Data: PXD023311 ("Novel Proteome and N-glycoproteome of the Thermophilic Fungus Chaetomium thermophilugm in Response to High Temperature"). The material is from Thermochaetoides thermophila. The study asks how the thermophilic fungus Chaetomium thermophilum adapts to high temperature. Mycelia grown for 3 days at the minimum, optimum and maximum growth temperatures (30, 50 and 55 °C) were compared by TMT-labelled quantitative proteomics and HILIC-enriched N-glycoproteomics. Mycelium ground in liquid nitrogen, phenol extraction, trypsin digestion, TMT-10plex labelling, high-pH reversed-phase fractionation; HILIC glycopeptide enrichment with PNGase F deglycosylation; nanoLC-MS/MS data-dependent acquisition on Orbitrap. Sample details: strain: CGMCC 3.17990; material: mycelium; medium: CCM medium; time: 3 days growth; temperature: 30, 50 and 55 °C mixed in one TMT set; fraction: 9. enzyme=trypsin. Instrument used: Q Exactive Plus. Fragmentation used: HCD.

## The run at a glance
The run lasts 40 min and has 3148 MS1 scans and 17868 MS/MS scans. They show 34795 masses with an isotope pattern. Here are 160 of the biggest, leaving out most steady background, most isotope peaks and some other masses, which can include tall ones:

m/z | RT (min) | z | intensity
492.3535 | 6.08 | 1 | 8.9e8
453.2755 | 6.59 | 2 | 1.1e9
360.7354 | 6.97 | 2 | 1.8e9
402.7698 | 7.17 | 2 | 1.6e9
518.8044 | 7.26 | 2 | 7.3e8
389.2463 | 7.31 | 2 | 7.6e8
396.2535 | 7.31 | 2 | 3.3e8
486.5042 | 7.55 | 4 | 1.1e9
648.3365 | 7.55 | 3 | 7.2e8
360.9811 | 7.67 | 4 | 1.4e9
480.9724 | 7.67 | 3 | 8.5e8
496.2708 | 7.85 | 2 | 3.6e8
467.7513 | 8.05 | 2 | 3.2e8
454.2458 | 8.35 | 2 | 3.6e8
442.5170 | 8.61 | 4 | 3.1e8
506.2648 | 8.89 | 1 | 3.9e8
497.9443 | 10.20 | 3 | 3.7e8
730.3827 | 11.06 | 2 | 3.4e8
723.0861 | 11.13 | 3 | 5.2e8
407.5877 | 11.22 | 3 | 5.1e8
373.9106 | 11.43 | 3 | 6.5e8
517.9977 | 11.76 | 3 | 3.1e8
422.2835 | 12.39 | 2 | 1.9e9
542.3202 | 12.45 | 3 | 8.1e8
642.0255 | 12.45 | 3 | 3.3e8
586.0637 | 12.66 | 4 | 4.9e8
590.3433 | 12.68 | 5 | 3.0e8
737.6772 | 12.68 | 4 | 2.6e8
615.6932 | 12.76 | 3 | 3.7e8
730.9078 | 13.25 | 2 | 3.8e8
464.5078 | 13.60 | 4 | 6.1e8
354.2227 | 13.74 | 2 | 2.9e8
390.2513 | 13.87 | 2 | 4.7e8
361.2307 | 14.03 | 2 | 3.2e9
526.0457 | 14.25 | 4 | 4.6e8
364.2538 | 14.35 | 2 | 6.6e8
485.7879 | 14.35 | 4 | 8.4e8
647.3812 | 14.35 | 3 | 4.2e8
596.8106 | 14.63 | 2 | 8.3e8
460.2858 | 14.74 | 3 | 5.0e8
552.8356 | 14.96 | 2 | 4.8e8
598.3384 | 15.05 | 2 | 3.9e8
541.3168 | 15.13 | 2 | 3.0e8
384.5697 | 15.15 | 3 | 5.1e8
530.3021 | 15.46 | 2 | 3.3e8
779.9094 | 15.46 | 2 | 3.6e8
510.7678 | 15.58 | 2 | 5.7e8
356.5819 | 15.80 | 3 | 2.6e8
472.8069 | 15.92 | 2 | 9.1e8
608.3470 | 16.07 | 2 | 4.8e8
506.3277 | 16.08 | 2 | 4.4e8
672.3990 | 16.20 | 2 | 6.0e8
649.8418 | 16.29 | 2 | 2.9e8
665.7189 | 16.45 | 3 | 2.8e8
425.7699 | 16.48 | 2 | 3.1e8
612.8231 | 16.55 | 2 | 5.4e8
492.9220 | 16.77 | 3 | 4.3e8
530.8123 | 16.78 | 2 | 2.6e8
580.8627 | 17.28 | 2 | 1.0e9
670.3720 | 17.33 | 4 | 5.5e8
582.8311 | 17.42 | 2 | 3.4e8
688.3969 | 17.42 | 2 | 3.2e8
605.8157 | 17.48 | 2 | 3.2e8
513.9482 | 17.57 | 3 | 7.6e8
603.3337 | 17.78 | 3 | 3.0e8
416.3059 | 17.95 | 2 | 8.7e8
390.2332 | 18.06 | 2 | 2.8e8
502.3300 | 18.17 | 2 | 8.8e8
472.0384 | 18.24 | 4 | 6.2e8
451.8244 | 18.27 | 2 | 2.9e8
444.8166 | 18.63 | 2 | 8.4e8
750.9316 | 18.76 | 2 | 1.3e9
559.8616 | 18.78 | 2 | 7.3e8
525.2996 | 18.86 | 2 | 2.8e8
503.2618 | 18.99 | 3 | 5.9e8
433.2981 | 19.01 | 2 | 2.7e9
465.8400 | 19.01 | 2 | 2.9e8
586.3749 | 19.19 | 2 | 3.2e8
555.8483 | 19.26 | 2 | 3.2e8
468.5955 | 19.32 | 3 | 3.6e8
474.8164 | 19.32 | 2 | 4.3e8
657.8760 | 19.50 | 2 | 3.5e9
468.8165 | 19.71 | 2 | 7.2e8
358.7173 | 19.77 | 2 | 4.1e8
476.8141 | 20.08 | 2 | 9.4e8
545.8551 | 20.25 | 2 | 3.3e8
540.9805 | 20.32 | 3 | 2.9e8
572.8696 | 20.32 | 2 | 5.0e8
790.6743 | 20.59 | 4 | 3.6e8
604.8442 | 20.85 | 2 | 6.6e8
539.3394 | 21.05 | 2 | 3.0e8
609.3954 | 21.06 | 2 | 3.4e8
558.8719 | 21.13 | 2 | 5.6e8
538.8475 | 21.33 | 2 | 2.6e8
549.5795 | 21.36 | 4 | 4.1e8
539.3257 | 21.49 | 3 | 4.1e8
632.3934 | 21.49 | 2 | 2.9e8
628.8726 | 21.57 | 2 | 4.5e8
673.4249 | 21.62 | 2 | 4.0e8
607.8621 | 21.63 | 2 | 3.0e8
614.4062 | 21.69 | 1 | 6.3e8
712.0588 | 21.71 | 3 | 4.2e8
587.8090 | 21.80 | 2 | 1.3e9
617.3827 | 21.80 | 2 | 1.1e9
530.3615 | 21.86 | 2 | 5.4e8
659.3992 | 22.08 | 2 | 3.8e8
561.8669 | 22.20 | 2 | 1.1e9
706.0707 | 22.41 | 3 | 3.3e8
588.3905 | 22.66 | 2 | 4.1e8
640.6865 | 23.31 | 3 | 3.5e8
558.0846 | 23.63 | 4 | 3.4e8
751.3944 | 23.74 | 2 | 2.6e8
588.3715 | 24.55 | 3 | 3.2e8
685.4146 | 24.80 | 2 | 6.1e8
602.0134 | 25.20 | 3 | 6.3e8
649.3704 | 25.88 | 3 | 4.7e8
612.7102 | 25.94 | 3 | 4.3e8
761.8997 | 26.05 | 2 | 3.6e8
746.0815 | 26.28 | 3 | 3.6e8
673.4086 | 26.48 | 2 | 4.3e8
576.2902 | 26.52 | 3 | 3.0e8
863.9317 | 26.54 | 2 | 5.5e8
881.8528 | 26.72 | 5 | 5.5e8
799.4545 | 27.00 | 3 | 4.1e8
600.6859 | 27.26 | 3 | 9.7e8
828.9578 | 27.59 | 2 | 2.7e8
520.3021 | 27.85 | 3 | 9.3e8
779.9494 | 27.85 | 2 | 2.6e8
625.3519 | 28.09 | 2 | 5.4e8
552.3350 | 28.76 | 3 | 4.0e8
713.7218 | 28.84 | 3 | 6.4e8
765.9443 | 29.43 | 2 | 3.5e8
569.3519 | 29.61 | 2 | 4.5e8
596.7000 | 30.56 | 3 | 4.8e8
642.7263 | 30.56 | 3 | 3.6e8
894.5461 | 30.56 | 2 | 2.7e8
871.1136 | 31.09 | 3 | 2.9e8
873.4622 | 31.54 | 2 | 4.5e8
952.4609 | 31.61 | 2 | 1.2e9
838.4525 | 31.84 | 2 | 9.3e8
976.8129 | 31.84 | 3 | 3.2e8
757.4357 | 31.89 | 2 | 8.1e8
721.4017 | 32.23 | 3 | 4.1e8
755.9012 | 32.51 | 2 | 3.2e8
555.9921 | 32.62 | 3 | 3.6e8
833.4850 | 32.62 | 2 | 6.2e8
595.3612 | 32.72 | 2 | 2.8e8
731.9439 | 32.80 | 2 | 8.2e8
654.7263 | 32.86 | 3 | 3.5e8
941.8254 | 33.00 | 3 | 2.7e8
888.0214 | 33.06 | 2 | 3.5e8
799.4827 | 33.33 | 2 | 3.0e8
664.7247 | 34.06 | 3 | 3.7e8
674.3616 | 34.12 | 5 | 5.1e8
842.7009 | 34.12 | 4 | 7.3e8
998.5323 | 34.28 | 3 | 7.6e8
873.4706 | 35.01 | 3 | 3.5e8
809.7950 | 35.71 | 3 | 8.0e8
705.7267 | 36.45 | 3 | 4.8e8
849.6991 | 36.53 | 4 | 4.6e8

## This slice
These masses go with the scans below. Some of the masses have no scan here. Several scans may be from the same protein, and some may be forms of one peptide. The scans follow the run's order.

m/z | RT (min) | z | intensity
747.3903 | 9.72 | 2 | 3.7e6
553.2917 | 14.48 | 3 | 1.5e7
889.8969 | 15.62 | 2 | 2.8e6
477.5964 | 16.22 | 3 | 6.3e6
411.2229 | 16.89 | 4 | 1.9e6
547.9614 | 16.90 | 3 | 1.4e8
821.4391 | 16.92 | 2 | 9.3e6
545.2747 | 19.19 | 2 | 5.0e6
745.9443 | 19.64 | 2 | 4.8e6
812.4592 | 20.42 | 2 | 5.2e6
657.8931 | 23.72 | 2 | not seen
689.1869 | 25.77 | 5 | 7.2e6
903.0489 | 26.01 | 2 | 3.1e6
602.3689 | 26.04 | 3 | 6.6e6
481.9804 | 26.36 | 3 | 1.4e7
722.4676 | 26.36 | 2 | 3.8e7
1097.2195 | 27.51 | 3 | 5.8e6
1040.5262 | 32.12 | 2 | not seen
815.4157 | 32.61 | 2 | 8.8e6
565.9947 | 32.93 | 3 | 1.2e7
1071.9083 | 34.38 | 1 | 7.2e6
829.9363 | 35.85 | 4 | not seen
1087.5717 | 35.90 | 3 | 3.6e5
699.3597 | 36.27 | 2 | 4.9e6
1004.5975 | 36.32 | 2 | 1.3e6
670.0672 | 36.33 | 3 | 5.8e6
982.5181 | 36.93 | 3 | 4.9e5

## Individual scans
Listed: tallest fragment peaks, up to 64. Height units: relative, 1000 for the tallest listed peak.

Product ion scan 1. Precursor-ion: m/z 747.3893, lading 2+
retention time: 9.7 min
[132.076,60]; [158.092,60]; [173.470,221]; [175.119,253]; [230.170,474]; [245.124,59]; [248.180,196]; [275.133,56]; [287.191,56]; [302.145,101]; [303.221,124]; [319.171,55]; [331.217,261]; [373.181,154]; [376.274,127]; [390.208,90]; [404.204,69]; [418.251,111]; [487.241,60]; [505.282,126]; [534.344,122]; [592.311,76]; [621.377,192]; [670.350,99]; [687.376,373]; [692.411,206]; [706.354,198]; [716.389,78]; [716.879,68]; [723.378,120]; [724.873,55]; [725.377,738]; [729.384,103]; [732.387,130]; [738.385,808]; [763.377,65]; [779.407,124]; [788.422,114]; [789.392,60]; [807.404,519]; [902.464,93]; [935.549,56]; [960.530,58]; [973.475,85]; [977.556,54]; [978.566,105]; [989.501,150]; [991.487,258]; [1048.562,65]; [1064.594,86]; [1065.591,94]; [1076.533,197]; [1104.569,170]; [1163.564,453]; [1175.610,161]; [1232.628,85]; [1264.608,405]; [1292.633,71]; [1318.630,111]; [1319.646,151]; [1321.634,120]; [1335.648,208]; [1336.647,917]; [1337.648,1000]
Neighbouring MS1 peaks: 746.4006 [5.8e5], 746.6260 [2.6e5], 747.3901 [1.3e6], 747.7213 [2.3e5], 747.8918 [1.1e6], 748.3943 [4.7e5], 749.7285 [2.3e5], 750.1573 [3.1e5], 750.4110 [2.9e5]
Top candidate: (+229.16)-TSSSNTPSIAGSR
Match probability: 0.99
Source protein: Putative oxysterol-binding protein (CTHT_0014900, G0S1U9, Chaetomium thermophilum)
Explained peaks:
738.385  precursor-H2O²⁺
807.404  b6
230.170  whole tag
1163.564  y12
687.376  y7
331.217  b1
991.487  b8
175.119  y1
706.354  b5
1076.533  y11
1104.569  b9
1175.610  b10
373.181  y4-NH3
989.501  y10
505.282  b3
779.407  a6
303.221  a1
788.422  y8
418.251  b2
302.145  y3-NH3
670.350  y7-NH3
902.464  y9
390.208  y4
973.475  b8-H2O
1232.628  b11
592.311  b4
789.392  b6-H2O
158.092  y1-NH3
245.124  y2-NH3
319.171  y3

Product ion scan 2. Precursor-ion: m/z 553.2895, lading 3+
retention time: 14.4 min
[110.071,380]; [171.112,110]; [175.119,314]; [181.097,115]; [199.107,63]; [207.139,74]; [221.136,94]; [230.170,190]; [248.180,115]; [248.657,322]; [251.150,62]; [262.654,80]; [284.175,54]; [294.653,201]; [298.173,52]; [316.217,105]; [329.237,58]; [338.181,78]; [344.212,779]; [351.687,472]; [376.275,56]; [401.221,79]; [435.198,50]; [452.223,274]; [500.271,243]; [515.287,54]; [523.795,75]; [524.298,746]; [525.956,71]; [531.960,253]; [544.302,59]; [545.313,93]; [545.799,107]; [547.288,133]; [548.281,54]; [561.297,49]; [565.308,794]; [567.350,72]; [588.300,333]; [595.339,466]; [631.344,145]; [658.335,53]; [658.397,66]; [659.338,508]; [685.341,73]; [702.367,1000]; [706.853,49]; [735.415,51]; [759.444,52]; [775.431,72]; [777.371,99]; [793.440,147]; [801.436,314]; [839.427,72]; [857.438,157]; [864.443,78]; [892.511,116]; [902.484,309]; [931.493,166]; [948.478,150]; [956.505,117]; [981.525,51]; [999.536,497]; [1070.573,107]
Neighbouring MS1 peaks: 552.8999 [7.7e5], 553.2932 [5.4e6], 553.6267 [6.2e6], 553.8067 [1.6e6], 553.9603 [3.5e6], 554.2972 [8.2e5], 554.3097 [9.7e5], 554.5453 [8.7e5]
Top candidate: (+229.16)-NPM(+15.99)APTVHLNYR
Match probability: 0.90
Source protein: coproporphyrinogen oxidase (CTHT_0005000, G0RY10, Chaetomium thermophilum)
Explained peaks:
702.367  y5
565.308  y4
344.212  b1
524.298  b3-CH4SO
659.338  b4
999.536  y8
351.687  y5²⁺
595.339  b4-CH4SO
110.071  H immonium
588.300  b3
801.436  y6
175.119  y1
902.484  y7
452.223  y3
531.960  precursor-CH4SO³⁺
500.271  y8²⁺
230.170  whole tag
857.438  b6
793.440  b6-CH4SO
631.344  a4
547.288  b8²⁺
956.505  b7
892.511  b7-CH4SO
181.097  internal PT-H2O
171.112  internal PT-CO
1070.573  y9
316.217  a1
401.221  y6²⁺
338.181  y2
685.341  y5-NH3
839.427  b6-H2O
199.107  internal PT
251.150  internal HL
548.281  y4-NH3
298.173  internal PTV
981.525  y8-H2O
435.198  y3-NH3

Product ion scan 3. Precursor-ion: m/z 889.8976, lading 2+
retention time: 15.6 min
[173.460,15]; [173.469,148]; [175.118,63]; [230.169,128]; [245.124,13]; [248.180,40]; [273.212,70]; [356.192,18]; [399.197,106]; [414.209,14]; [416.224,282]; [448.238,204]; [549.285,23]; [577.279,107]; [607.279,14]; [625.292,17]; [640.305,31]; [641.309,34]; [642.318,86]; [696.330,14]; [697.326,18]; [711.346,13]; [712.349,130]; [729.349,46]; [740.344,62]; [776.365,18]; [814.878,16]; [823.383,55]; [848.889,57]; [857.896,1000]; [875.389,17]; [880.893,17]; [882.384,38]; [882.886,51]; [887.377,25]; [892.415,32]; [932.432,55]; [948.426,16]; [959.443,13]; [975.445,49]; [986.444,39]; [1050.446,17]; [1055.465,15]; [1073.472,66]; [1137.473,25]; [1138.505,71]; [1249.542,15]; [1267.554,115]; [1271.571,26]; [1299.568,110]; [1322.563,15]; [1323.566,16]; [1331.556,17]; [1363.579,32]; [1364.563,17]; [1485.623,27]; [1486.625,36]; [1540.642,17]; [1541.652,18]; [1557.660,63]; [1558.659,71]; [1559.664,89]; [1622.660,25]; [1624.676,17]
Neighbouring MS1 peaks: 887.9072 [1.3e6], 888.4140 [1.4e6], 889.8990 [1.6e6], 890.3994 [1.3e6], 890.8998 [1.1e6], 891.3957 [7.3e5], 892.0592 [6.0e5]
Top candidate: (+229.16)-W(+31.99)EYM(+15.99)YSPEPGSR
Match probability: 0.90
Source protein: coproporphyrinogen oxidase (CTHT_0005000, G0RY10, Chaetomium thermophilum)
Explained peaks:
857.896  precursor-CH4SO²⁺
416.224  y4
448.238  b1
712.349  a3
230.169  whole tag
1267.554  y11-CH4SO
1299.568  b8-CH4SO
577.279  b2
399.197  y4-NH3
642.318  y6
1138.505  y10-CH4SO
1073.472  b6-CH4SO
175.118  y1
740.344  b3
823.383  b4-CH4SO
975.445  y9-CH4SO
729.349  y7
986.444  b5-CH4SO
892.415  y8
1363.579  b8
1137.473  b6
887.377  b4
549.285  a2
875.389  y8-NH3
1050.446  b5
625.292  y6-NH3
1331.556  y11
880.893  precursor-H2O²⁺
245.124  y2-NH3
711.346  y7-H2O

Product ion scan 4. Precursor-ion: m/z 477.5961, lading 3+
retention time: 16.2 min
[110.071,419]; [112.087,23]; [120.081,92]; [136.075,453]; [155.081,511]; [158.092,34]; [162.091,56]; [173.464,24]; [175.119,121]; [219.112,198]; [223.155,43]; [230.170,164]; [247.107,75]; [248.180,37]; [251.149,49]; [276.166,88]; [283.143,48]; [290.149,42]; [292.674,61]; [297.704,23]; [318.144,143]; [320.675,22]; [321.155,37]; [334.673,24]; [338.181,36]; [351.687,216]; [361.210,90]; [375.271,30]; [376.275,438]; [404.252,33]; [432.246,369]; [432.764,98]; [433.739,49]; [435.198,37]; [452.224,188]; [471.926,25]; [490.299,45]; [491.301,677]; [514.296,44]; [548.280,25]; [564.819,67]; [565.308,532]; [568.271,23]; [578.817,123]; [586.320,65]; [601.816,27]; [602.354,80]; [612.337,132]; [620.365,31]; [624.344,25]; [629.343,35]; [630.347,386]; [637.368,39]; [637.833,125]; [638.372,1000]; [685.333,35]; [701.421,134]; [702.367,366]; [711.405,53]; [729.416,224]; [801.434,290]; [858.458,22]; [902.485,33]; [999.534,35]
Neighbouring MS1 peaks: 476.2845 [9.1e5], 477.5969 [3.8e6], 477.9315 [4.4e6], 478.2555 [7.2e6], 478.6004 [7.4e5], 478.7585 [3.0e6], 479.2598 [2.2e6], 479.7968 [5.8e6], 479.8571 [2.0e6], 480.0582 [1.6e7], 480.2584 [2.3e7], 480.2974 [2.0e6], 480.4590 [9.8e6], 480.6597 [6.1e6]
Relative to scan 2, this peptide measures about 227.08 Da lighter. Shared peaks include that scan's y2, y3, y4, y5, y5²⁺, y6, y7 and y8. Shifted by that mass, divided by the ion's charge: that scan's b4 to 432.246 (b2 here), b6 to 630.347 (b4 here), b7 to 729.416 (b5 here), b8²⁺ to 433.739 (b6²⁺ here).
Top candidate: (+229.16)-MAPTVHLNYR
Match probability: 0.99
Source protein: coproporphyrinogen oxidase (CTHT_0005000, G0RY10, Chaetomium thermophilum)
Explained peaks:
565.308  y4
136.075  Y immonium
110.071  H immonium
630.347  b4
432.246  b2
702.367  y5
801.434  y6
729.416  b5
351.687  y5²⁺
452.224  y3
230.170  whole tag
701.421  a5
612.337  b4-H2O
175.119  y1
361.210  b1
602.354  a4
711.405  b5-H2O
251.149  internal HL
433.739  b6²⁺
223.155  internal HL-CO
321.155  y2-NH3
435.198  y3-NH3
338.181  y2
999.534  y8
158.092  y1-NH3
902.485  y7
404.252  a2
548.280  y4-NH3
471.926  precursor-NH3³⁺
112.087  R-NH3 immonium

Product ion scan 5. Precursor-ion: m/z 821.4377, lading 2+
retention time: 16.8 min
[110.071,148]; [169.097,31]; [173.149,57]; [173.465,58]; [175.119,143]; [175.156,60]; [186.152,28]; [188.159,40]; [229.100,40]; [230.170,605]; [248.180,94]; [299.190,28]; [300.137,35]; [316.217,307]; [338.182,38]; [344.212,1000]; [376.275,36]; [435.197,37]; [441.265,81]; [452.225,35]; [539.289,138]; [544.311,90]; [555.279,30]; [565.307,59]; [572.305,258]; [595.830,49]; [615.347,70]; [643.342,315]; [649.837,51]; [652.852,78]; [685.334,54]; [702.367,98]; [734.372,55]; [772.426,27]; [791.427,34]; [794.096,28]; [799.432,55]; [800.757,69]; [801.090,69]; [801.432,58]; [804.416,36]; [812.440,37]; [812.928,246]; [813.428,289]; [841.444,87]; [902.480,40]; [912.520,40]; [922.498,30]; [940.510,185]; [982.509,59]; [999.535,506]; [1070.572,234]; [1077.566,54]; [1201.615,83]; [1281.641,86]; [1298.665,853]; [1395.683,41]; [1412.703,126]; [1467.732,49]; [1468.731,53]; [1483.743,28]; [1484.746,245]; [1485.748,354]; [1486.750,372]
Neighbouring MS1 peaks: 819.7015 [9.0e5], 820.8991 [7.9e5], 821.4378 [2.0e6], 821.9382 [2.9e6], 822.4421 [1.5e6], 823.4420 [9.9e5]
Relative to scan 2, this peptide measures about 15.99 Da lighter. Recurring here: scan 2's y2, y3, y4, y5, y6, y7, y8 and y9. Shifted by that mass, divided by the ion's charge: that scan's b3 to 572.305, b4 to 643.342, b6 to 841.444, b7 to 940.510, b8²⁺ to 539.289.
Top candidate: (+229.16)-NPMAPTVHLNYR
Match probability: 0.99
Source protein: coproporphyrinogen oxidase (CTHT_0005000, G0RY10, Chaetomium thermophilum)
Explained peaks:
344.212  b1
1298.665  y11
230.170  whole tag
999.535  y8
643.342  b4
316.217  a1
813.428  precursor-NH3²⁺ iso1
572.305  b3
812.928  precursor-NH3²⁺
1070.572  y9
940.510  b7
110.071  H immonium
175.119  y1
539.289  b8²⁺
702.367  y5
544.311  a3
841.444  b6
1281.641  y11-NH3
1201.615  y10
441.265  b2
652.852  b10²⁺
615.347  a4
982.509  y8-NH3
565.307  y4
801.432  y6
1077.566  b8
685.334  y5-NH3
649.837  y11²⁺
595.830  b9²⁺
902.480  y7
229.100  internal PM
912.520  a7
338.182  y2
435.197  y3-NH3
812.440  precursor-H2O²⁺
452.225  y3
300.137  internal PMA
169.097  internal AP
555.279  b3-NH3
922.498  b7-H2O

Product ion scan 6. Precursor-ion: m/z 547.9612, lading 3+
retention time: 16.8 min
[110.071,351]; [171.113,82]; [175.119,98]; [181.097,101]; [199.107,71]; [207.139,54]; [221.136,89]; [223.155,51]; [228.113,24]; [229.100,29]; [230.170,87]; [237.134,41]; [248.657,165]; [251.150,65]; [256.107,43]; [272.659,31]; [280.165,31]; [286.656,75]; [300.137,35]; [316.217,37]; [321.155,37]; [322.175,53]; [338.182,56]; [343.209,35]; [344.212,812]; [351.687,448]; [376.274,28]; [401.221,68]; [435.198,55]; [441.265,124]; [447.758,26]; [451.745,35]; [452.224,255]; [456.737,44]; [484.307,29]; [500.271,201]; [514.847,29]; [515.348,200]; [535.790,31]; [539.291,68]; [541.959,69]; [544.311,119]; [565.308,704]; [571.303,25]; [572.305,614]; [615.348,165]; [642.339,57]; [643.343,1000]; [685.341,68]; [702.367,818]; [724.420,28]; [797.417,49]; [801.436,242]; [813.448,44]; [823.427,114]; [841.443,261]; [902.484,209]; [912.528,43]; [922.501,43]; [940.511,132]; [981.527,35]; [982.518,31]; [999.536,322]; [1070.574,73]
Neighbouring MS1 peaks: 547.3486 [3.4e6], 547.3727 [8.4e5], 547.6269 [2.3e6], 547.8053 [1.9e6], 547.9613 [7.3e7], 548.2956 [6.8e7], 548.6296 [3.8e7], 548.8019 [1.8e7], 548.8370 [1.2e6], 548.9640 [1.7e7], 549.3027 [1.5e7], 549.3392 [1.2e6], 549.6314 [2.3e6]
The same neutral mass as scan 5, at another charge and at about the same time. Recurring here: that scan's y2, y3, y4, y5, y6, y7, y8 and y9.
Top candidate: (+229.16)-NPMAPTVHLNYR
Match probability: 0.99
Source protein: coproporphyrinogen oxidase (CTHT_0005000, G0RY10, Chaetomium thermophilum)
Explained peaks:
643.343  b4
702.367  y5
344.212  b1
565.308  y4
572.305  b3
351.687  y5²⁺
110.071  H immonium
999.536  y8
841.443  b6
452.224  y3
801.436  y6
902.484  y7
500.271  y8²⁺
615.348  a4
940.511  b7
441.265  b2
544.311  a3
823.427  b6-H2O
181.097  internal PT-H2O
175.119  y1
230.170  whole tag
171.113  internal PT-CO
1070.574  y9
199.107  internal PT
541.959  precursor-H2O³⁺
401.221  y6²⁺
685.341  y5-NH3
539.291  b8²⁺
251.150  internal HL
338.182  y2
435.198  y3-NH3
223.155  internal HL-CO
813.448  a6
922.501  b7-H2O
237.134  internal VH
321.155  y2-NH3
316.217  a1
300.137  internal PMA
981.527  y8-H2O
451.745  y7²⁺
982.518  y8-NH3
535.790  y9²⁺
229.100  internal PM

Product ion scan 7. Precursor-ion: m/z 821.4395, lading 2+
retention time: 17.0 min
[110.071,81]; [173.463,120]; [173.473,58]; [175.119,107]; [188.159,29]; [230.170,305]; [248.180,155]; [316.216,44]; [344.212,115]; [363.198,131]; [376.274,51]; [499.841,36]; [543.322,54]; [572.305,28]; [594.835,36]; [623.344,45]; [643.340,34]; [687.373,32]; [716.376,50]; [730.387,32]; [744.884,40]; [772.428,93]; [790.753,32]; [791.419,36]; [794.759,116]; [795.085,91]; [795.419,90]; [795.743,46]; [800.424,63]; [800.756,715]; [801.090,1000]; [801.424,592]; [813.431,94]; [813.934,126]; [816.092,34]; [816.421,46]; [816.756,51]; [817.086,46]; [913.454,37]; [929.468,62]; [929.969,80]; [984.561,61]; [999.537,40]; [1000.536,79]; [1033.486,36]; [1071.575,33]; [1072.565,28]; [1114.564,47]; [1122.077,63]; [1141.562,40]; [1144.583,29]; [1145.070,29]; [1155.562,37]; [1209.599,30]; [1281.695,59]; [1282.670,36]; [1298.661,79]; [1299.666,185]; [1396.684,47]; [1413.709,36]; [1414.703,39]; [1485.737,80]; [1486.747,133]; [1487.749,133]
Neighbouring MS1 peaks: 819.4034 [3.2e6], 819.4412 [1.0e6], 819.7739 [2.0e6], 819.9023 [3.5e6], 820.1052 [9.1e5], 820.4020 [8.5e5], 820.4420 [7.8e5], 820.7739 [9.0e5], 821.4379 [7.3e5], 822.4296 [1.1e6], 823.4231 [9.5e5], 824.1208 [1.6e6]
The same neutral mass as scan 6, at another charge and at about the same time. Recurring here: scan 6's b1, b3, b4, y1, y6 and y8.
Top candidate: (+229.16)-NPMAPTVHLNYR
Match probability: 0.90
Source protein: coproporphyrinogen oxidase (CTHT_0005000, G0RY10, Chaetomium thermophilum)
Explained peaks:
801.424  y6
230.170  whole tag
344.212  b1
175.119  y1
110.071  H immonium
1298.661  y11
316.216  a1
999.537  y8
643.340  b4
572.305  b3

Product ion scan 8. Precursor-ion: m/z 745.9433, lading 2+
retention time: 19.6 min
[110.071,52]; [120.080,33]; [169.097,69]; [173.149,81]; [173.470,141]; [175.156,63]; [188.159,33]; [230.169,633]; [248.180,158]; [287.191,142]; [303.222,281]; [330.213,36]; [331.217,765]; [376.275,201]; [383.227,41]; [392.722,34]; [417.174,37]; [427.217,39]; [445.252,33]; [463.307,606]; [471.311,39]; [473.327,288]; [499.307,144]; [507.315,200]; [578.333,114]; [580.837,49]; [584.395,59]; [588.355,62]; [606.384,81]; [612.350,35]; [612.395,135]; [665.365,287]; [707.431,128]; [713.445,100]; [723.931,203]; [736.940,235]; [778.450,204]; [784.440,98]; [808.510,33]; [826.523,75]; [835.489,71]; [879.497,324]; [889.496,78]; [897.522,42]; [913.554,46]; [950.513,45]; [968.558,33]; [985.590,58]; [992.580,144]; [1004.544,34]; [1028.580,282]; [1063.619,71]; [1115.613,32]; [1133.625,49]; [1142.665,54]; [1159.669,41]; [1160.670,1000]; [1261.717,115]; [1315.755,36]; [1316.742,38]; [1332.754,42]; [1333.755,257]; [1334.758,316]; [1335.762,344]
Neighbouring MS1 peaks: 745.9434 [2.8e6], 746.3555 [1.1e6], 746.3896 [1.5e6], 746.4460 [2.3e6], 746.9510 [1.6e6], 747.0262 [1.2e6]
Top candidate: (+229.16)-TPALTLSDSK(+229.16)
Match probability: 0.99
Source protein: Putative oxysterol-binding protein (CTHT_0014900, G0S1U9, Chaetomium thermophilum)
Explained peaks:
1160.670  y9
331.217  b1
230.169  whole tag
463.307  y2
879.497  y6
665.365  y4
1028.580  b8
303.222  a1
736.940  precursor-H2O²⁺
778.450  y5
376.275  y1
992.580  y7
499.307  b3
612.395  b4
578.333  y3
713.445  b5
826.523  b6
1063.619  y8
169.097  internal PA
584.395  a4
1142.665  y9-H2O
580.837  y9²⁺
913.554  b7
383.227  internal PALT
471.311  a3
808.510  b6-H2O
1115.613  b9

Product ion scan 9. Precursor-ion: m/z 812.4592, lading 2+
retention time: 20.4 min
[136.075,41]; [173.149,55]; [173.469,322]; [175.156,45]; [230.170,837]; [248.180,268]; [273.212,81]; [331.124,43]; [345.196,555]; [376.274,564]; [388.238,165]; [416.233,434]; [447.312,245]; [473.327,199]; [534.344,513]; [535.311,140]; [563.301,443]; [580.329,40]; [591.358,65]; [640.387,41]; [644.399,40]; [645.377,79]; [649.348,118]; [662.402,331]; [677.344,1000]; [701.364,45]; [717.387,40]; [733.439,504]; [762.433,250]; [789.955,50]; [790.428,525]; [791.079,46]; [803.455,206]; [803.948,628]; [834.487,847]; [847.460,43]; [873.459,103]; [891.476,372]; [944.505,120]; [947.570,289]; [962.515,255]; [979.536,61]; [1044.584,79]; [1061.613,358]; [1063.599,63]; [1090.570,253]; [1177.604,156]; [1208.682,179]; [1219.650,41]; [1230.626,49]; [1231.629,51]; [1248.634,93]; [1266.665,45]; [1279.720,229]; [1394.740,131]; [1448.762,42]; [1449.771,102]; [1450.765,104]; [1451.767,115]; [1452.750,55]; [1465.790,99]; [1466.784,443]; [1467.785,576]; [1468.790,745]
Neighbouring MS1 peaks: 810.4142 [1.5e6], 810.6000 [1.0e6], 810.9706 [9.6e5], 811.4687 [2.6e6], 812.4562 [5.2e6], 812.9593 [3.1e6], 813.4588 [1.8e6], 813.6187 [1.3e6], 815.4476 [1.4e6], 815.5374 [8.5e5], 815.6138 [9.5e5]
Top candidate: (+229.16)-DAFNITAQSAK(+229.16)
Match probability: 0.99
Source protein: Putative oxysterol-binding protein (CTHT_0014900, G0S1U9, Chaetomium thermophilum)
Explained peaks:
677.344  b4
834.487  y6
230.170  whole tag
803.948  precursor-NH3²⁺
376.274  y1
345.196  b1
790.428  b5
534.344  y3
733.439  y5
563.301  b3
416.233  b2
891.476  b6
1061.613  y8
662.402  y4
947.570  y7
962.515  b7
1090.570  b8
762.433  a5
447.312  y2
1279.720  y10
803.455  precursor-H2O²⁺
1208.682  y9
388.238  a2
1177.604  b9
535.311  a3
944.505  b7-H2O
649.348  a4
873.459  b6-H2O
1248.634  b10
645.377  y4-NH3
1044.584  y8-NH3
1231.629  b10-H2O iso1
1230.626  b10-H2O

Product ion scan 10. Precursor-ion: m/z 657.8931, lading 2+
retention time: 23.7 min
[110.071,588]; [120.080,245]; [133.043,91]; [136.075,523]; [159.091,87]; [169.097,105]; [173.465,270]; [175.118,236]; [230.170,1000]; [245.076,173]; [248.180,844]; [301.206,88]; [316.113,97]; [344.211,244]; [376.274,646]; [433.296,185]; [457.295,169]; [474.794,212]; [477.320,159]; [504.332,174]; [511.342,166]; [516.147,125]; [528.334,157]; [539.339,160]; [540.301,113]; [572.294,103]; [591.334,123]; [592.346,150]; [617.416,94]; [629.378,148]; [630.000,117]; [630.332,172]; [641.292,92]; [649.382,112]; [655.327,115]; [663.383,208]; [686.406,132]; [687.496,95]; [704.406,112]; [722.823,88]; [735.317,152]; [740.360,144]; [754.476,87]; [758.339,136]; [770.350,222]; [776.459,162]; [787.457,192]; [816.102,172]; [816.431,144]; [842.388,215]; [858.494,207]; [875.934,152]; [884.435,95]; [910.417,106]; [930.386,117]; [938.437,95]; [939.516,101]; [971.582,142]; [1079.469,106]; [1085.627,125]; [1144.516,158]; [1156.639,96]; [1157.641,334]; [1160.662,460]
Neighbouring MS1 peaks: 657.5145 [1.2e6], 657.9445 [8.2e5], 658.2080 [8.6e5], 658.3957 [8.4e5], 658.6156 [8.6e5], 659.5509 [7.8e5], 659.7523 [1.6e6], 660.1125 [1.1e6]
Top candidate: (+229.16)-NLATFYK(+229.16)
Match probability: 0.99
Source protein: Calcium-transporting ATPase (CTHT_0042900, G0SAN4, Chaetomium thermophilum)
Explained peaks:
230.170  whole tag
376.274  y1
136.075  Y immonium
120.080  F immonium
344.211  b1
858.494  y5
787.457  y4
457.295  b2
776.459  b5
539.339  y2
528.334  b3
629.378  b4
971.582  y6
686.406  y3
649.382  precursor-NH3²⁺
939.516  b6
Likely also present: (+229.16)-GEFSMEFSHYAPAPPHLQK(+229.16) [z=4] - y2 504.332, y3 617.416, y4 754.476, b6 910.417, b8 1144.516

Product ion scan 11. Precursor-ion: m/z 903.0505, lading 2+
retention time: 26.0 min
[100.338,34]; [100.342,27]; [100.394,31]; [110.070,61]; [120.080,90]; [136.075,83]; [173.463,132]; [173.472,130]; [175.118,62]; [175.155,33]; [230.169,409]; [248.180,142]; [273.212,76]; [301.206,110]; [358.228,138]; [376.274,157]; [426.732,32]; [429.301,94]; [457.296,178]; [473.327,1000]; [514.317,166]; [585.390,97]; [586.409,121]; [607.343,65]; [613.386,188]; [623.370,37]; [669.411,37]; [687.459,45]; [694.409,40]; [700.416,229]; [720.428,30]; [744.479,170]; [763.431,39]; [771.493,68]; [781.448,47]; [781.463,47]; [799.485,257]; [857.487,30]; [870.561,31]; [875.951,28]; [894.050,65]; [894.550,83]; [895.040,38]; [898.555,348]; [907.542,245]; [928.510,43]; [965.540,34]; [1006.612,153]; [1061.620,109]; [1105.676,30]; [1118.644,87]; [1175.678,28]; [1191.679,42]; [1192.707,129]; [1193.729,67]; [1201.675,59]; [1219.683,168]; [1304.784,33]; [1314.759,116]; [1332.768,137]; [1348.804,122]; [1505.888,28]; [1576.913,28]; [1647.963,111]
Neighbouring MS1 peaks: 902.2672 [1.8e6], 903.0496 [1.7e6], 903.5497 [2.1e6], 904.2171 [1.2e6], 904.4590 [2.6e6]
Top candidate: (+229.16)-AGVGVSVVYGTLPK(+229.16)
Match probability: 0.99
Source protein: coproporphyrinogen oxidase (CTHT_0005000, G0RY10, Chaetomium thermophilum)
Explained peaks:
473.327  y2
230.169  whole tag
898.555  b8
799.485  b7
907.542  y6
700.416  b6
613.386  b5
457.296  b3
744.479  y5
1219.683  b11
514.317  b4
376.274  y1
1006.612  y7
358.228  b2
1332.768  b12
1192.707  y9
1348.804  y11
586.409  y3
1314.759  b12-H2O
301.206  b1
1061.620  b9
585.390  a5
429.301  a3
1118.644  b10
894.550  precursor-H2O²⁺ iso1
136.075  Y immonium
273.212  a1
771.493  a7
894.050  precursor-H2O²⁺
1201.675  b11-H2O
687.459  y4
870.561  a8
1105.676  y8
1175.678  y9-NH3

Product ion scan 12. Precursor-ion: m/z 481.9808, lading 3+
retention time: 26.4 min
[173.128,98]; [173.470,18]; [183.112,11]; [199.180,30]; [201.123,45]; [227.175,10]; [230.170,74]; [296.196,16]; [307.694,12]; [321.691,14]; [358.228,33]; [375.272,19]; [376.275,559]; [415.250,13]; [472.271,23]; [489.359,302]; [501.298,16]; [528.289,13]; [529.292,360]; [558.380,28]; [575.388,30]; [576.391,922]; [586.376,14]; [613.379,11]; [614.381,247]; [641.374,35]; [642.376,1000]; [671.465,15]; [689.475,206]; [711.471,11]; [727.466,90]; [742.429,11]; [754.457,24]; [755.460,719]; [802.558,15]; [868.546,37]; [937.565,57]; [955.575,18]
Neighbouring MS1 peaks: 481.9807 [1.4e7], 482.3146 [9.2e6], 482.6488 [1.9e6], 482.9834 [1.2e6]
Top candidate: (+229.16)-QGGGLLISIK(+229.16)
Match probability: 0.99
Source protein: rRNA 2'-O-methyltransferase fibrillarin (CTHT_0067980, G0SGY2, Chaetomium thermophilum)
Explained peaks:
642.376  b5
576.391  y3
755.460  b6
376.275  y1
529.292  b4
489.359  y2
614.381  a5
689.475  y4
173.128  internal IS-CO
727.466  a6
230.170  whole tag
937.565  b8-H2O
201.123  internal IS
868.546  b7
358.228  b1
199.180  internal LL-CO
558.380  y3-H2O
472.271  b3
955.575  b8
501.298  a4
671.465  y4-H2O
802.558  y5
415.250  b2
183.112  internal IS-H2O
227.175  internal LL

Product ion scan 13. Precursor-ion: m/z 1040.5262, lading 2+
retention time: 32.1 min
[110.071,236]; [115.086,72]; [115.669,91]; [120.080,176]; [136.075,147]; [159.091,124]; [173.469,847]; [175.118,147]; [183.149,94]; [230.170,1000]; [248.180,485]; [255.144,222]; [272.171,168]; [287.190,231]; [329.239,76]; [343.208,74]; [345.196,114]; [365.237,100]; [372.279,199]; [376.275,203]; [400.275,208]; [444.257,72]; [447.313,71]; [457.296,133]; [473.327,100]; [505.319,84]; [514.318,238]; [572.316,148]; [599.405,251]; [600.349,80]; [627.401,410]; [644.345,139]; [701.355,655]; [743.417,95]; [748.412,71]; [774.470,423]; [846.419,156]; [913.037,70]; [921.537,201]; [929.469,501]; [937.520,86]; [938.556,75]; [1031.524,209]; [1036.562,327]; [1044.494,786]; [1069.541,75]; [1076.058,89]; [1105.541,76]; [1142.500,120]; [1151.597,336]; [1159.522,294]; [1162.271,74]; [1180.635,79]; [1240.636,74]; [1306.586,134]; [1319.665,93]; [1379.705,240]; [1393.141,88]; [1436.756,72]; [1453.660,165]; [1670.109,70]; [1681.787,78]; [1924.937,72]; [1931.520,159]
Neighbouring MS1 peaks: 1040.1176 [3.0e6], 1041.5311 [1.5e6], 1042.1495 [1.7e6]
Top candidate: (+229.16)-GIGGIFFDDLDEQTAPR
Match probability: 0.99
Source protein: coproporphyrinogen oxidase (CTHT_0005000, G0RY10, Chaetomium thermophilum)
Explained peaks:
230.170  whole tag
1044.494  y9
701.355  y6
929.469  y8
774.470  b6
627.401  b5
1151.597  b9
1036.562  b8
1159.522  y10
599.405  a5
1379.705  b11
514.318  b4
287.190  b1
255.144  y2-NH3
1031.524  precursor-H2O²⁺
400.275  b2
921.537  b7
372.279  a2
120.080  F immonium
272.171  y2
1453.660  y12
572.316  y5
175.118  y1
1306.586  y11
457.296  b3
1142.500  y10-NH3
343.208  y3
444.257  y4

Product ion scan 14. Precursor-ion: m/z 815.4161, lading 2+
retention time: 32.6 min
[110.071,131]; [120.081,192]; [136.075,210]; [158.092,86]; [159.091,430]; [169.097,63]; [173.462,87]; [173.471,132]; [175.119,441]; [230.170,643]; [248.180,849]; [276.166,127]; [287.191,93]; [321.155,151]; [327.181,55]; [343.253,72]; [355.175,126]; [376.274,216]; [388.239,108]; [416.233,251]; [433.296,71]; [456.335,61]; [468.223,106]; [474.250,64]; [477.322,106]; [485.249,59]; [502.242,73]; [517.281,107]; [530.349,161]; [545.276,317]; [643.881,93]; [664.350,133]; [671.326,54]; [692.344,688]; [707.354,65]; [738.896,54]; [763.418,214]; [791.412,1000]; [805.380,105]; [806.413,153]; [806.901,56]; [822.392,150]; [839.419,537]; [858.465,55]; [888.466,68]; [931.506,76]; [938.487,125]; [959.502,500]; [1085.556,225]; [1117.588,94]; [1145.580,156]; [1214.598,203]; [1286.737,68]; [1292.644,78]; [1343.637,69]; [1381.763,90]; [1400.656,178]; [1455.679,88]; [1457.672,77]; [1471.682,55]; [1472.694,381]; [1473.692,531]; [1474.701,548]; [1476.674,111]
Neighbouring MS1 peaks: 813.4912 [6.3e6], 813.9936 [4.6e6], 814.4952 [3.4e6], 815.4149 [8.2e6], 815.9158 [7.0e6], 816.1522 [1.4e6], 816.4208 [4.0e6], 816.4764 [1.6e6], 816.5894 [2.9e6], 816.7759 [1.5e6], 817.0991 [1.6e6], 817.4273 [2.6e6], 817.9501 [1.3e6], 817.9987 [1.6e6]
Top candidate: (+229.16)-GEEFVPAWFYR
Match probability: 0.99
Source protein: Putative oxysterol-binding protein (CTHT_0014900, G0S1U9, Chaetomium thermophilum)
Explained peaks:
791.412  b5
692.344  b4
230.170  whole tag
839.419  y6
959.502  b7
175.119  y1
159.091  W immonium
545.276  b3
416.233  b2
1085.556  y8
763.418  a5
136.075  Y immonium
1214.598  y9
120.081  F immonium
1145.580  b8
806.413  precursor-H2O²⁺
321.155  y2-NH3
822.392  y6-NH3
664.350  a4
355.175  internal PAW
938.487  y7
388.239  a2
517.281  a3
468.223  y3-NH3
1117.588  a8
287.191  b1
158.092  y1-NH3
1292.644  b9
931.506  a7
502.242  internal PAWF
1343.637  y10
888.466  b6
169.097  internal PA
485.249  y3
806.901  precursor-NH3²⁺
671.326  y4

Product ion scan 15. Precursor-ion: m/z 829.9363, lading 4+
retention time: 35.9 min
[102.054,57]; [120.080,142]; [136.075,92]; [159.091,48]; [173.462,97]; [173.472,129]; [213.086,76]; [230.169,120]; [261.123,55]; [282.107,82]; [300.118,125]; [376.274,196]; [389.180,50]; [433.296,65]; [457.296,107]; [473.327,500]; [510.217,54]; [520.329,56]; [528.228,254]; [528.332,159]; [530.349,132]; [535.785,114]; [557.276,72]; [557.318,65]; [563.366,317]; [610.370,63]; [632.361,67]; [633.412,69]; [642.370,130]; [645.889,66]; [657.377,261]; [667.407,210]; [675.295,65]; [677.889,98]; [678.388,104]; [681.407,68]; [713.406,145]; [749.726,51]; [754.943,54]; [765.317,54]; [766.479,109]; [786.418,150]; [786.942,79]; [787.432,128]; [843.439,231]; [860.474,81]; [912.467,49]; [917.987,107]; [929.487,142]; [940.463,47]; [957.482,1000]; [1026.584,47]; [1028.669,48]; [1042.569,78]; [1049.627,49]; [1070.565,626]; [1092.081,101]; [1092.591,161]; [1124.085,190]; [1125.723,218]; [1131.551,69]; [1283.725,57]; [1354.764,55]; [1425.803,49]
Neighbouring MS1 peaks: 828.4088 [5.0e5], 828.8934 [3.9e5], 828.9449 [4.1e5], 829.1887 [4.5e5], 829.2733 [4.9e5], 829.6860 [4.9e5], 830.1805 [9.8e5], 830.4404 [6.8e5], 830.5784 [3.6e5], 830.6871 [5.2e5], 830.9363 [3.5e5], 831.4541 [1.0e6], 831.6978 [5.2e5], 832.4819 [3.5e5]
Top candidate: (+229.16)-NIAEEGNIPDSLDFFAAGLSM(+15.99)IVH(+57.02)PK(+229.16)
Match probability: 0.75
Source protein: coproporphyrinogen oxidase (CTHT_0005000, G0RY10, Chaetomium thermophilum), if the peptide is right
Explained peaks:
957.482  b7
1070.565  b8
473.327  y2
657.377  b4
528.228  internal PDSLD
843.439  b6
667.407  y3
376.274  y1
1124.085  y18²⁺
1092.591  y18-CH4SO²⁺ iso1
528.332  b3
786.418  b5
713.406  y11²⁺
120.080  F immonium
929.487  a7
642.370  y9²⁺
300.118  internal PDS
230.169  whole tag
766.479  y4
917.987  y14²⁺
457.296  b2
678.388  y10²⁺ iso1
1092.081  y18-CH4SO²⁺
677.889  y10²⁺
282.107  internal PDS-H2O
860.474  y13²⁺
786.942  y12²⁺
1042.569  a8
213.086  internal PD
681.407  y11-CH4SO²⁺
645.889  y10-CH4SO²⁺
675.295  internal PDSLDF
557.318  y7²⁺
610.370  y9-CH4SO²⁺
1283.725  y9
102.054  E immonium
1354.764  y10
754.943  y12-CH4SO²⁺
749.726  y18³⁺
1425.803  y11
1049.627  y7-CH4SO
940.463  b7-NH3

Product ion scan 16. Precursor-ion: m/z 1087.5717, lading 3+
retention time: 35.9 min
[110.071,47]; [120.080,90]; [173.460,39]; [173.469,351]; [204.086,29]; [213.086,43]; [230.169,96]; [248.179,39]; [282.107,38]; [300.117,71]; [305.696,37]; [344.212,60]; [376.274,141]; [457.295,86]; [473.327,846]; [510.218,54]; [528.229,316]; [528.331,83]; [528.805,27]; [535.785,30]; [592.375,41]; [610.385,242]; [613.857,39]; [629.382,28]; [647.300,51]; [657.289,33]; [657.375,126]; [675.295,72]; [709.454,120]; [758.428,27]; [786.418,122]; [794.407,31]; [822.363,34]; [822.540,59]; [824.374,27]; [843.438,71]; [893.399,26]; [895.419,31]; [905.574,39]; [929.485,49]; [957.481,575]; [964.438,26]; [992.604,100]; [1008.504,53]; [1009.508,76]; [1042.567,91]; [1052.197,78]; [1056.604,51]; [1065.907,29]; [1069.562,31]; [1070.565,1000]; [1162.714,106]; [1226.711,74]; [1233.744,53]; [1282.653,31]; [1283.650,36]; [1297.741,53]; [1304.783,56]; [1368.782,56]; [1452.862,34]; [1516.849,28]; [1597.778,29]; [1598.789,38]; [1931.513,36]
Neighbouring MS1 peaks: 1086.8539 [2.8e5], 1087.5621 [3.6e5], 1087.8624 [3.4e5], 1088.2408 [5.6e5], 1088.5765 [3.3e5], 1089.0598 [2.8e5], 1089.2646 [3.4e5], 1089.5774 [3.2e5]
Top candidate: (+229.16)-NIAEEGNIPDSLDFFAAGLSM(+15.99)IVHPK(+229.16) picked at isotope +1
Match probability: 0.99
Source protein: coproporphyrinogen oxidase (CTHT_0005000, G0RY10, Chaetomium thermophilum)
Explained peaks:
1070.565  b8
473.327  y2
957.481  b7
528.229  internal PDSLD
610.385  y3
376.274  y1
657.375  b4
786.418  b5
709.454  y4
1162.714  y9-CH4SO
992.604  y7-CH4SO
230.169  whole tag
1042.567  a8
120.080  F immonium
457.295  b2
528.331  b3
1226.711  y9
675.295  internal PDSLDF
300.117  internal PDS
843.438  b6
344.212  b1
822.540  y5
1368.782  y11
1304.783  y11-CH4SO
1297.741  y10
1233.744  y10-CH4SO
1056.604  y7
929.485  a7
110.071  H immonium
213.086  internal PD
592.375  y3-H2O
905.574  y6-CH4SO
613.857  y9²⁺
282.107  internal PDS-H2O
1598.789  b13 iso1
305.696  y3²⁺
1283.650  b10 iso1
1282.653  b10
1597.778  b13
1065.907  precursor-CH4SO³⁺
629.382  a4
758.428  y12²⁺
528.805  y7²⁺

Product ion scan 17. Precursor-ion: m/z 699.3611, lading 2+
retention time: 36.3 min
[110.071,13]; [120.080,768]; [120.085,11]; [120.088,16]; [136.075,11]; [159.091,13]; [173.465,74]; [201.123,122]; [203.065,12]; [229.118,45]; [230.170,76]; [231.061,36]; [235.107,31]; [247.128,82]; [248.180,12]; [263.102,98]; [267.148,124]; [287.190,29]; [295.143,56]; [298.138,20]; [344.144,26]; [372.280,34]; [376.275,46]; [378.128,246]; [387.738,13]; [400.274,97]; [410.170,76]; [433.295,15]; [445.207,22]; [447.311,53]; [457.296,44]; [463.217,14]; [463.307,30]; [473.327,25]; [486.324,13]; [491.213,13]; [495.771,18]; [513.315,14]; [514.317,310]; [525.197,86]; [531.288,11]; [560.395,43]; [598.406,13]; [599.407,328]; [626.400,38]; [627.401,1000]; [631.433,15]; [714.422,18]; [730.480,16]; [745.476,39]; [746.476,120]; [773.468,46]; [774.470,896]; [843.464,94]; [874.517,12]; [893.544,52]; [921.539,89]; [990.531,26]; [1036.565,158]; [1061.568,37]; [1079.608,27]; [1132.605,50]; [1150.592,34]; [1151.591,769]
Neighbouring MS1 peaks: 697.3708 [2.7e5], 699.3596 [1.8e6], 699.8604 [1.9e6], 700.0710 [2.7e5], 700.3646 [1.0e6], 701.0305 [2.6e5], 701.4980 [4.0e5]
Against scan 13, the neutral mass is about 682.33 Da lighter. Shared peaks include scan 13's b2, b3, b4, b5, b6, b7, b8 and b9.
Top candidate: (+229.16)-GIGGIFFDDLD
Match probability: 0.99
Source protein: coproporphyrinogen oxidase (CTHT_0005000, G0RY10, Chaetomium thermophilum)
Explained peaks:
627.401  b5
774.470  b6
1151.591  b9
120.080  F immonium
599.407  a5
514.317  b4
378.128  internal FDD
1036.565  b8
267.148  internal FF-CO
746.476  a6
263.102  internal FD
400.274  b2
921.539  b7
525.197  internal FFDD
247.128  y2
410.170  internal FFD
230.170  whole tag
295.143  internal FF
893.544  a7
229.118  y2-H2O
457.296  b3
231.061  internal DD
372.280  a2
235.107  internal FD-CO
287.190  b1
344.144  y3-H2O
491.213  internal FDDL
486.324  a4
203.065  internal DD-CO

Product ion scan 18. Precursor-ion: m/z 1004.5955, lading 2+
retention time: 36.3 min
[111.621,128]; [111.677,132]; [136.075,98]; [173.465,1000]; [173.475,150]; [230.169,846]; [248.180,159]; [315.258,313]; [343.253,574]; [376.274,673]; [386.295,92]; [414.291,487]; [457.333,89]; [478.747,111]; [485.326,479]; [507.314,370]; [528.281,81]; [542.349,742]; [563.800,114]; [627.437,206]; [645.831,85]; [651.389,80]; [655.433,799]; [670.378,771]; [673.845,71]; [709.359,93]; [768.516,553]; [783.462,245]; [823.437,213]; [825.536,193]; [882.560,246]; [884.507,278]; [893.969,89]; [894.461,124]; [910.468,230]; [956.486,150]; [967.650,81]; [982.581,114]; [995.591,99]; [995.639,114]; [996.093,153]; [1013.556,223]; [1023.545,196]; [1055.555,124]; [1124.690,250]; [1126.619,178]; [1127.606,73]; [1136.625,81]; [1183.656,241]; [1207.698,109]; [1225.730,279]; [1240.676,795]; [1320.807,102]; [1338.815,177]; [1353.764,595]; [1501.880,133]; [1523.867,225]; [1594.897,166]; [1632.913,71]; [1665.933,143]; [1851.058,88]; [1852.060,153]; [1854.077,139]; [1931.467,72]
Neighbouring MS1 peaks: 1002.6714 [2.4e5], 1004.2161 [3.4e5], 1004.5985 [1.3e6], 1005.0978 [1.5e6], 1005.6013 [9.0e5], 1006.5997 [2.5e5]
Top candidate: (+229.16)-LAAGILGGLETIYMK(+229.16)
Match probability: 0.99
Source protein: rRNA 2'-O-methyltransferase fibrillarin (CTHT_0067980, G0SGY2, Chaetomium thermophilum)
Explained peaks:
230.169  whole tag
655.433  b5
1240.676  y9
670.378  y3
542.349  b4
376.274  y1
1353.764  y10
343.253  b1
768.516  b6
414.291  b2
485.326  b3
507.314  y2
315.258  a1
1225.730  b11
884.507  y5
1124.690  b10
882.560  b8
783.462  y4
1183.656  y8
1523.867  y12
1013.556  y6
627.437  a5
825.536  b7
1338.815  b12
1594.897  y13
996.093  precursor-H2O²⁺ iso1
1665.933  y14
1501.880  b13
995.639  b9
1320.807  b12-H2O
995.591  precursor-H2O²⁺
136.075  Y immonium
386.295  a2
457.333  a3
967.650  a9
1632.913  b14

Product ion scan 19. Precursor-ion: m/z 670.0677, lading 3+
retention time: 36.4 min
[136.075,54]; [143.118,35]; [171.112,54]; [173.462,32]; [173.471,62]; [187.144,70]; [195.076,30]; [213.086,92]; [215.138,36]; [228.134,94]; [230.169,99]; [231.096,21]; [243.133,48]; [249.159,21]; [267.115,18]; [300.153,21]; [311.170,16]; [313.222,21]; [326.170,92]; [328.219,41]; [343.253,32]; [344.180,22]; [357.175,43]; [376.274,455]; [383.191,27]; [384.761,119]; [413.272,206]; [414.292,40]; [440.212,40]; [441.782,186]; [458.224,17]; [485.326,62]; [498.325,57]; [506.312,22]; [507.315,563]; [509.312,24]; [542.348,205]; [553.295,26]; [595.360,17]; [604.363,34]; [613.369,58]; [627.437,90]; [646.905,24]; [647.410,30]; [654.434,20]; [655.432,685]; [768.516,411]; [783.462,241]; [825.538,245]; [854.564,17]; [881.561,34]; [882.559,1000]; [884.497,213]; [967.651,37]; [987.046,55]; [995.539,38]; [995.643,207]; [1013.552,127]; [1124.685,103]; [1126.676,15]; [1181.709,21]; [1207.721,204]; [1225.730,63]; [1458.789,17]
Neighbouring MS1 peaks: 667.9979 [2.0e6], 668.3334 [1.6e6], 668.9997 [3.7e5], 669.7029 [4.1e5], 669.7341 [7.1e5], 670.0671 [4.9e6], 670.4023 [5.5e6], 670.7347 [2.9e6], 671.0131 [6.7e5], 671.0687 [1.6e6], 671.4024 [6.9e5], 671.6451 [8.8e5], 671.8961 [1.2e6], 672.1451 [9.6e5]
The same neutral mass as scan 18, in a different charge state and at about the same time. Shared peaks include that scan's b8, b9, b10, b11, y1, y2, y4 and y6.
Top candidate: (+229.16)-LAAGILGGLETIYMK(+229.16)
Match probability: 0.99
Source protein: rRNA 2'-O-methyltransferase fibrillarin (CTHT_0067980, G0SGY2, Chaetomium thermophilum)
Explained peaks:
882.559  b8
655.432  b5
507.315  y2
376.274  y1
768.516  b6
825.538  b7
783.462  y4
995.643  b9
542.348  b4
1207.721  b11-H2O
1013.552  y6
1124.685  b10
230.169  whole tag
228.134  internal LGG
213.086  internal ET-H2O
326.170  internal LET-H2O
627.437  a5
187.144  internal TI-CO
1225.730  b11
485.326  b3
136.075  Y immonium
171.112  internal GI
243.133  internal LE
357.175  internal GGLE
414.292  b2
995.539  y6-H2O
967.651  a9
215.138  internal TI
143.118  internal GI-CO
343.253  b1
344.180  internal LET
231.096  internal ET
300.153  internal GLE
854.564  a8

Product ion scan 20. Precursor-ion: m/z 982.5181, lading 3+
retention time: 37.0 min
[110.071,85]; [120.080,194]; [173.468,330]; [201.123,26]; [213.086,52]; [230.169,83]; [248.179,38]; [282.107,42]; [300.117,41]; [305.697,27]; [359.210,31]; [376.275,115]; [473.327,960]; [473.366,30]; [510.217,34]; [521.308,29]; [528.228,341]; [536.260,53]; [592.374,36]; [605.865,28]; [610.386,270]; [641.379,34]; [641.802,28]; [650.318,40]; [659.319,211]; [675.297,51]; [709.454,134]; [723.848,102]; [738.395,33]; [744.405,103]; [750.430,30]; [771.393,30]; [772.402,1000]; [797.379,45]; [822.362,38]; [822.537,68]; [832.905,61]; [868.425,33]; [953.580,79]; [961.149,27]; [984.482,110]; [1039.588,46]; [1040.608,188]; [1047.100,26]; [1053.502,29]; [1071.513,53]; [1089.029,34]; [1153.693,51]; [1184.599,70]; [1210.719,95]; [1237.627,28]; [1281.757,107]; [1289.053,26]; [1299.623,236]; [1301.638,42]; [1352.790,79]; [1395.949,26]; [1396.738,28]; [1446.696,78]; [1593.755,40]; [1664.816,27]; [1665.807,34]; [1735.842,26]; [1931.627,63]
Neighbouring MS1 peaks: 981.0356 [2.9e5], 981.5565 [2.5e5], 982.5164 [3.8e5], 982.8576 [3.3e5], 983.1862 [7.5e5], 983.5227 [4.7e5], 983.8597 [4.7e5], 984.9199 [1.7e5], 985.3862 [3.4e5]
Top candidate: (+229.16)-EEGNIPDSLDFFAAGLSMIVHPK(+229.16)
Match probability: 0.99
Source protein: coproporphyrinogen oxidase (CTHT_0005000, G0RY10, Chaetomium thermophilum)
Explained peaks:
772.402  b5
473.327  y2
528.228  internal PDSLD
610.386  y3
1299.623  b10
659.319  b4
120.080  F immonium
1040.608  y7
709.454  y4
376.275  y1
984.482  b7
1281.757  y10
744.405  a5
1210.719  y9
110.071  H immonium
230.169  whole tag
1352.790  y11
953.580  y6
1446.696  b11
1184.599  b9
822.537  y5
1071.513  b8
213.086  internal PD
675.297  internal PDSLDF
1153.693  y8
282.107  internal PDS-H2O
300.117  internal PDS
1593.755  b12
592.374  y3-H2O
641.379  y10²⁺
359.210  b1
750.430  y12²⁺
1053.502  b8-H2O
605.865  y9²⁺
305.697  y3²⁺
1735.842  b14
201.123  internal SL

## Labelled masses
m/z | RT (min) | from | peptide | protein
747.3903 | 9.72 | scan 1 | (+229.16)-TSSSNTPSIAGSR | Putative oxysterol-binding protein (G0S1U9)
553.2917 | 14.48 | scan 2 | (+229.16)-NPM(+15.99)APTVHLNYR | coproporphyrinogen oxidase (G0RY10)
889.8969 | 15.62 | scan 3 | (+229.16)-W(+31.99)EYM(+15.99)YSPEPGSR | coproporphyrinogen oxidase (G0RY10)
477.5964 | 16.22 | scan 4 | (+229.16)-MAPTVHLNYR | coproporphyrinogen oxidase (G0RY10)
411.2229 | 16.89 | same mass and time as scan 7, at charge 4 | (+229.16)-NPMAPTVHLNYR | coproporphyrinogen oxidase (G0RY10)
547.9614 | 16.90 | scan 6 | (+229.16)-NPMAPTVHLNYR | coproporphyrinogen oxidase (G0RY10)
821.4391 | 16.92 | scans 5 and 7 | (+229.16)-NPMAPTVHLNYR | coproporphyrinogen oxidase (G0RY10)
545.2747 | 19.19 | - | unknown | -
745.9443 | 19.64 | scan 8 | (+229.16)-TPALTLSDSK(+229.16) | Putative oxysterol-binding protein (G0S1U9)
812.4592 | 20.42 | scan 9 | (+229.16)-DAFNITAQSAK(+229.16) | Putative oxysterol-binding protein (G0S1U9)
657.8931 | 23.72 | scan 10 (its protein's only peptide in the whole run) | (+229.16)-NLATFYK(+229.16) | Calcium-transporting ATPase (G0SAN4) (rests on one peptide)
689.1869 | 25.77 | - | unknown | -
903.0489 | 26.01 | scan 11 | (+229.16)-AGVGVSVVYGTLPK(+229.16) | coproporphyrinogen oxidase (G0RY10)
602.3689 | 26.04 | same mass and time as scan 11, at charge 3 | (+229.16)-AGVGVSVVYGTLPK(+229.16) | coproporphyrinogen oxidase (G0RY10)
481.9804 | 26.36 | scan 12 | (+229.16)-QGGGLLISIK(+229.16) | rRNA 2'-O-methyltransferase fibrillarin (G0SGY2)
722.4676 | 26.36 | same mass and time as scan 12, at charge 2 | (+229.16)-QGGGLLISIK(+229.16) | rRNA 2'-O-methyltransferase fibrillarin (G0SGY2)
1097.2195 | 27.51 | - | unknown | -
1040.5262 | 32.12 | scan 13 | (+229.16)-GIGGIFFDDLDEQTAPR | coproporphyrinogen oxidase (G0RY10)
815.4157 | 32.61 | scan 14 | (+229.16)-GEEFVPAWFYR | Putative oxysterol-binding protein (G0S1U9)
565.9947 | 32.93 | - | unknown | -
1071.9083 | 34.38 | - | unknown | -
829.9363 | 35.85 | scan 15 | (+229.16)-NIAEEGNIPDSLDFFAAGLSM(+15.99)IVH(+57.02)PK(+229.16) (uncertain) | coproporphyrinogen oxidase (G0RY10), if the peptide is right
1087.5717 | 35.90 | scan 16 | (+229.16)-NIAEEGNIPDSLDFFAAGLSM(+15.99)IVHPK(+229.16) picked at isotope +1 | coproporphyrinogen oxidase (G0RY10)
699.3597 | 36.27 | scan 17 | (+229.16)-GIGGIFFDDLD | coproporphyrinogen oxidase (G0RY10)
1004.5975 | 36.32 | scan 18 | (+229.16)-LAAGILGGLETIYMK(+229.16) | rRNA 2'-O-methyltransferase fibrillarin (G0SGY2)
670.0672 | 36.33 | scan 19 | (+229.16)-LAAGILGGLETIYMK(+229.16) | rRNA 2'-O-methyltransferase fibrillarin (G0SGY2)
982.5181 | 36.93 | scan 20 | (+229.16)-EEGNIPDSLDFFAAGLSMIVHPK(+229.16) | coproporphyrinogen oxidase (G0RY10)

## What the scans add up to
- Scans 1, 8, 9 and 14: 4 peptides of Putative oxysterol-binding protein (CTHT_0014900, G0S1U9, Chaetomium thermophilum). These scans cover residues 83-95, 594-604, 624-633 and 1193-1203 of its 1244 residues.
- Scans 2, 3, 4, 5, 6, 7, 11, 13, 16, 17 and 20: 8 peptides of coproporphyrinogen oxidase (CTHT_0005000, G0RY10, Chaetomium thermophilum). These scans cover residues 78-91, 103-140, 215-231 and 311-322 of its 337 residues. Scan 15 may belong here too.
- Scans 12, 18 and 19: 2 peptides of rRNA 2'-O-methyltransferase fibrillarin (CTHT_0067980, G0SGY2, Chaetomium thermophilum). These scans cover residues 137-151 and 249-258 of its 313 residues.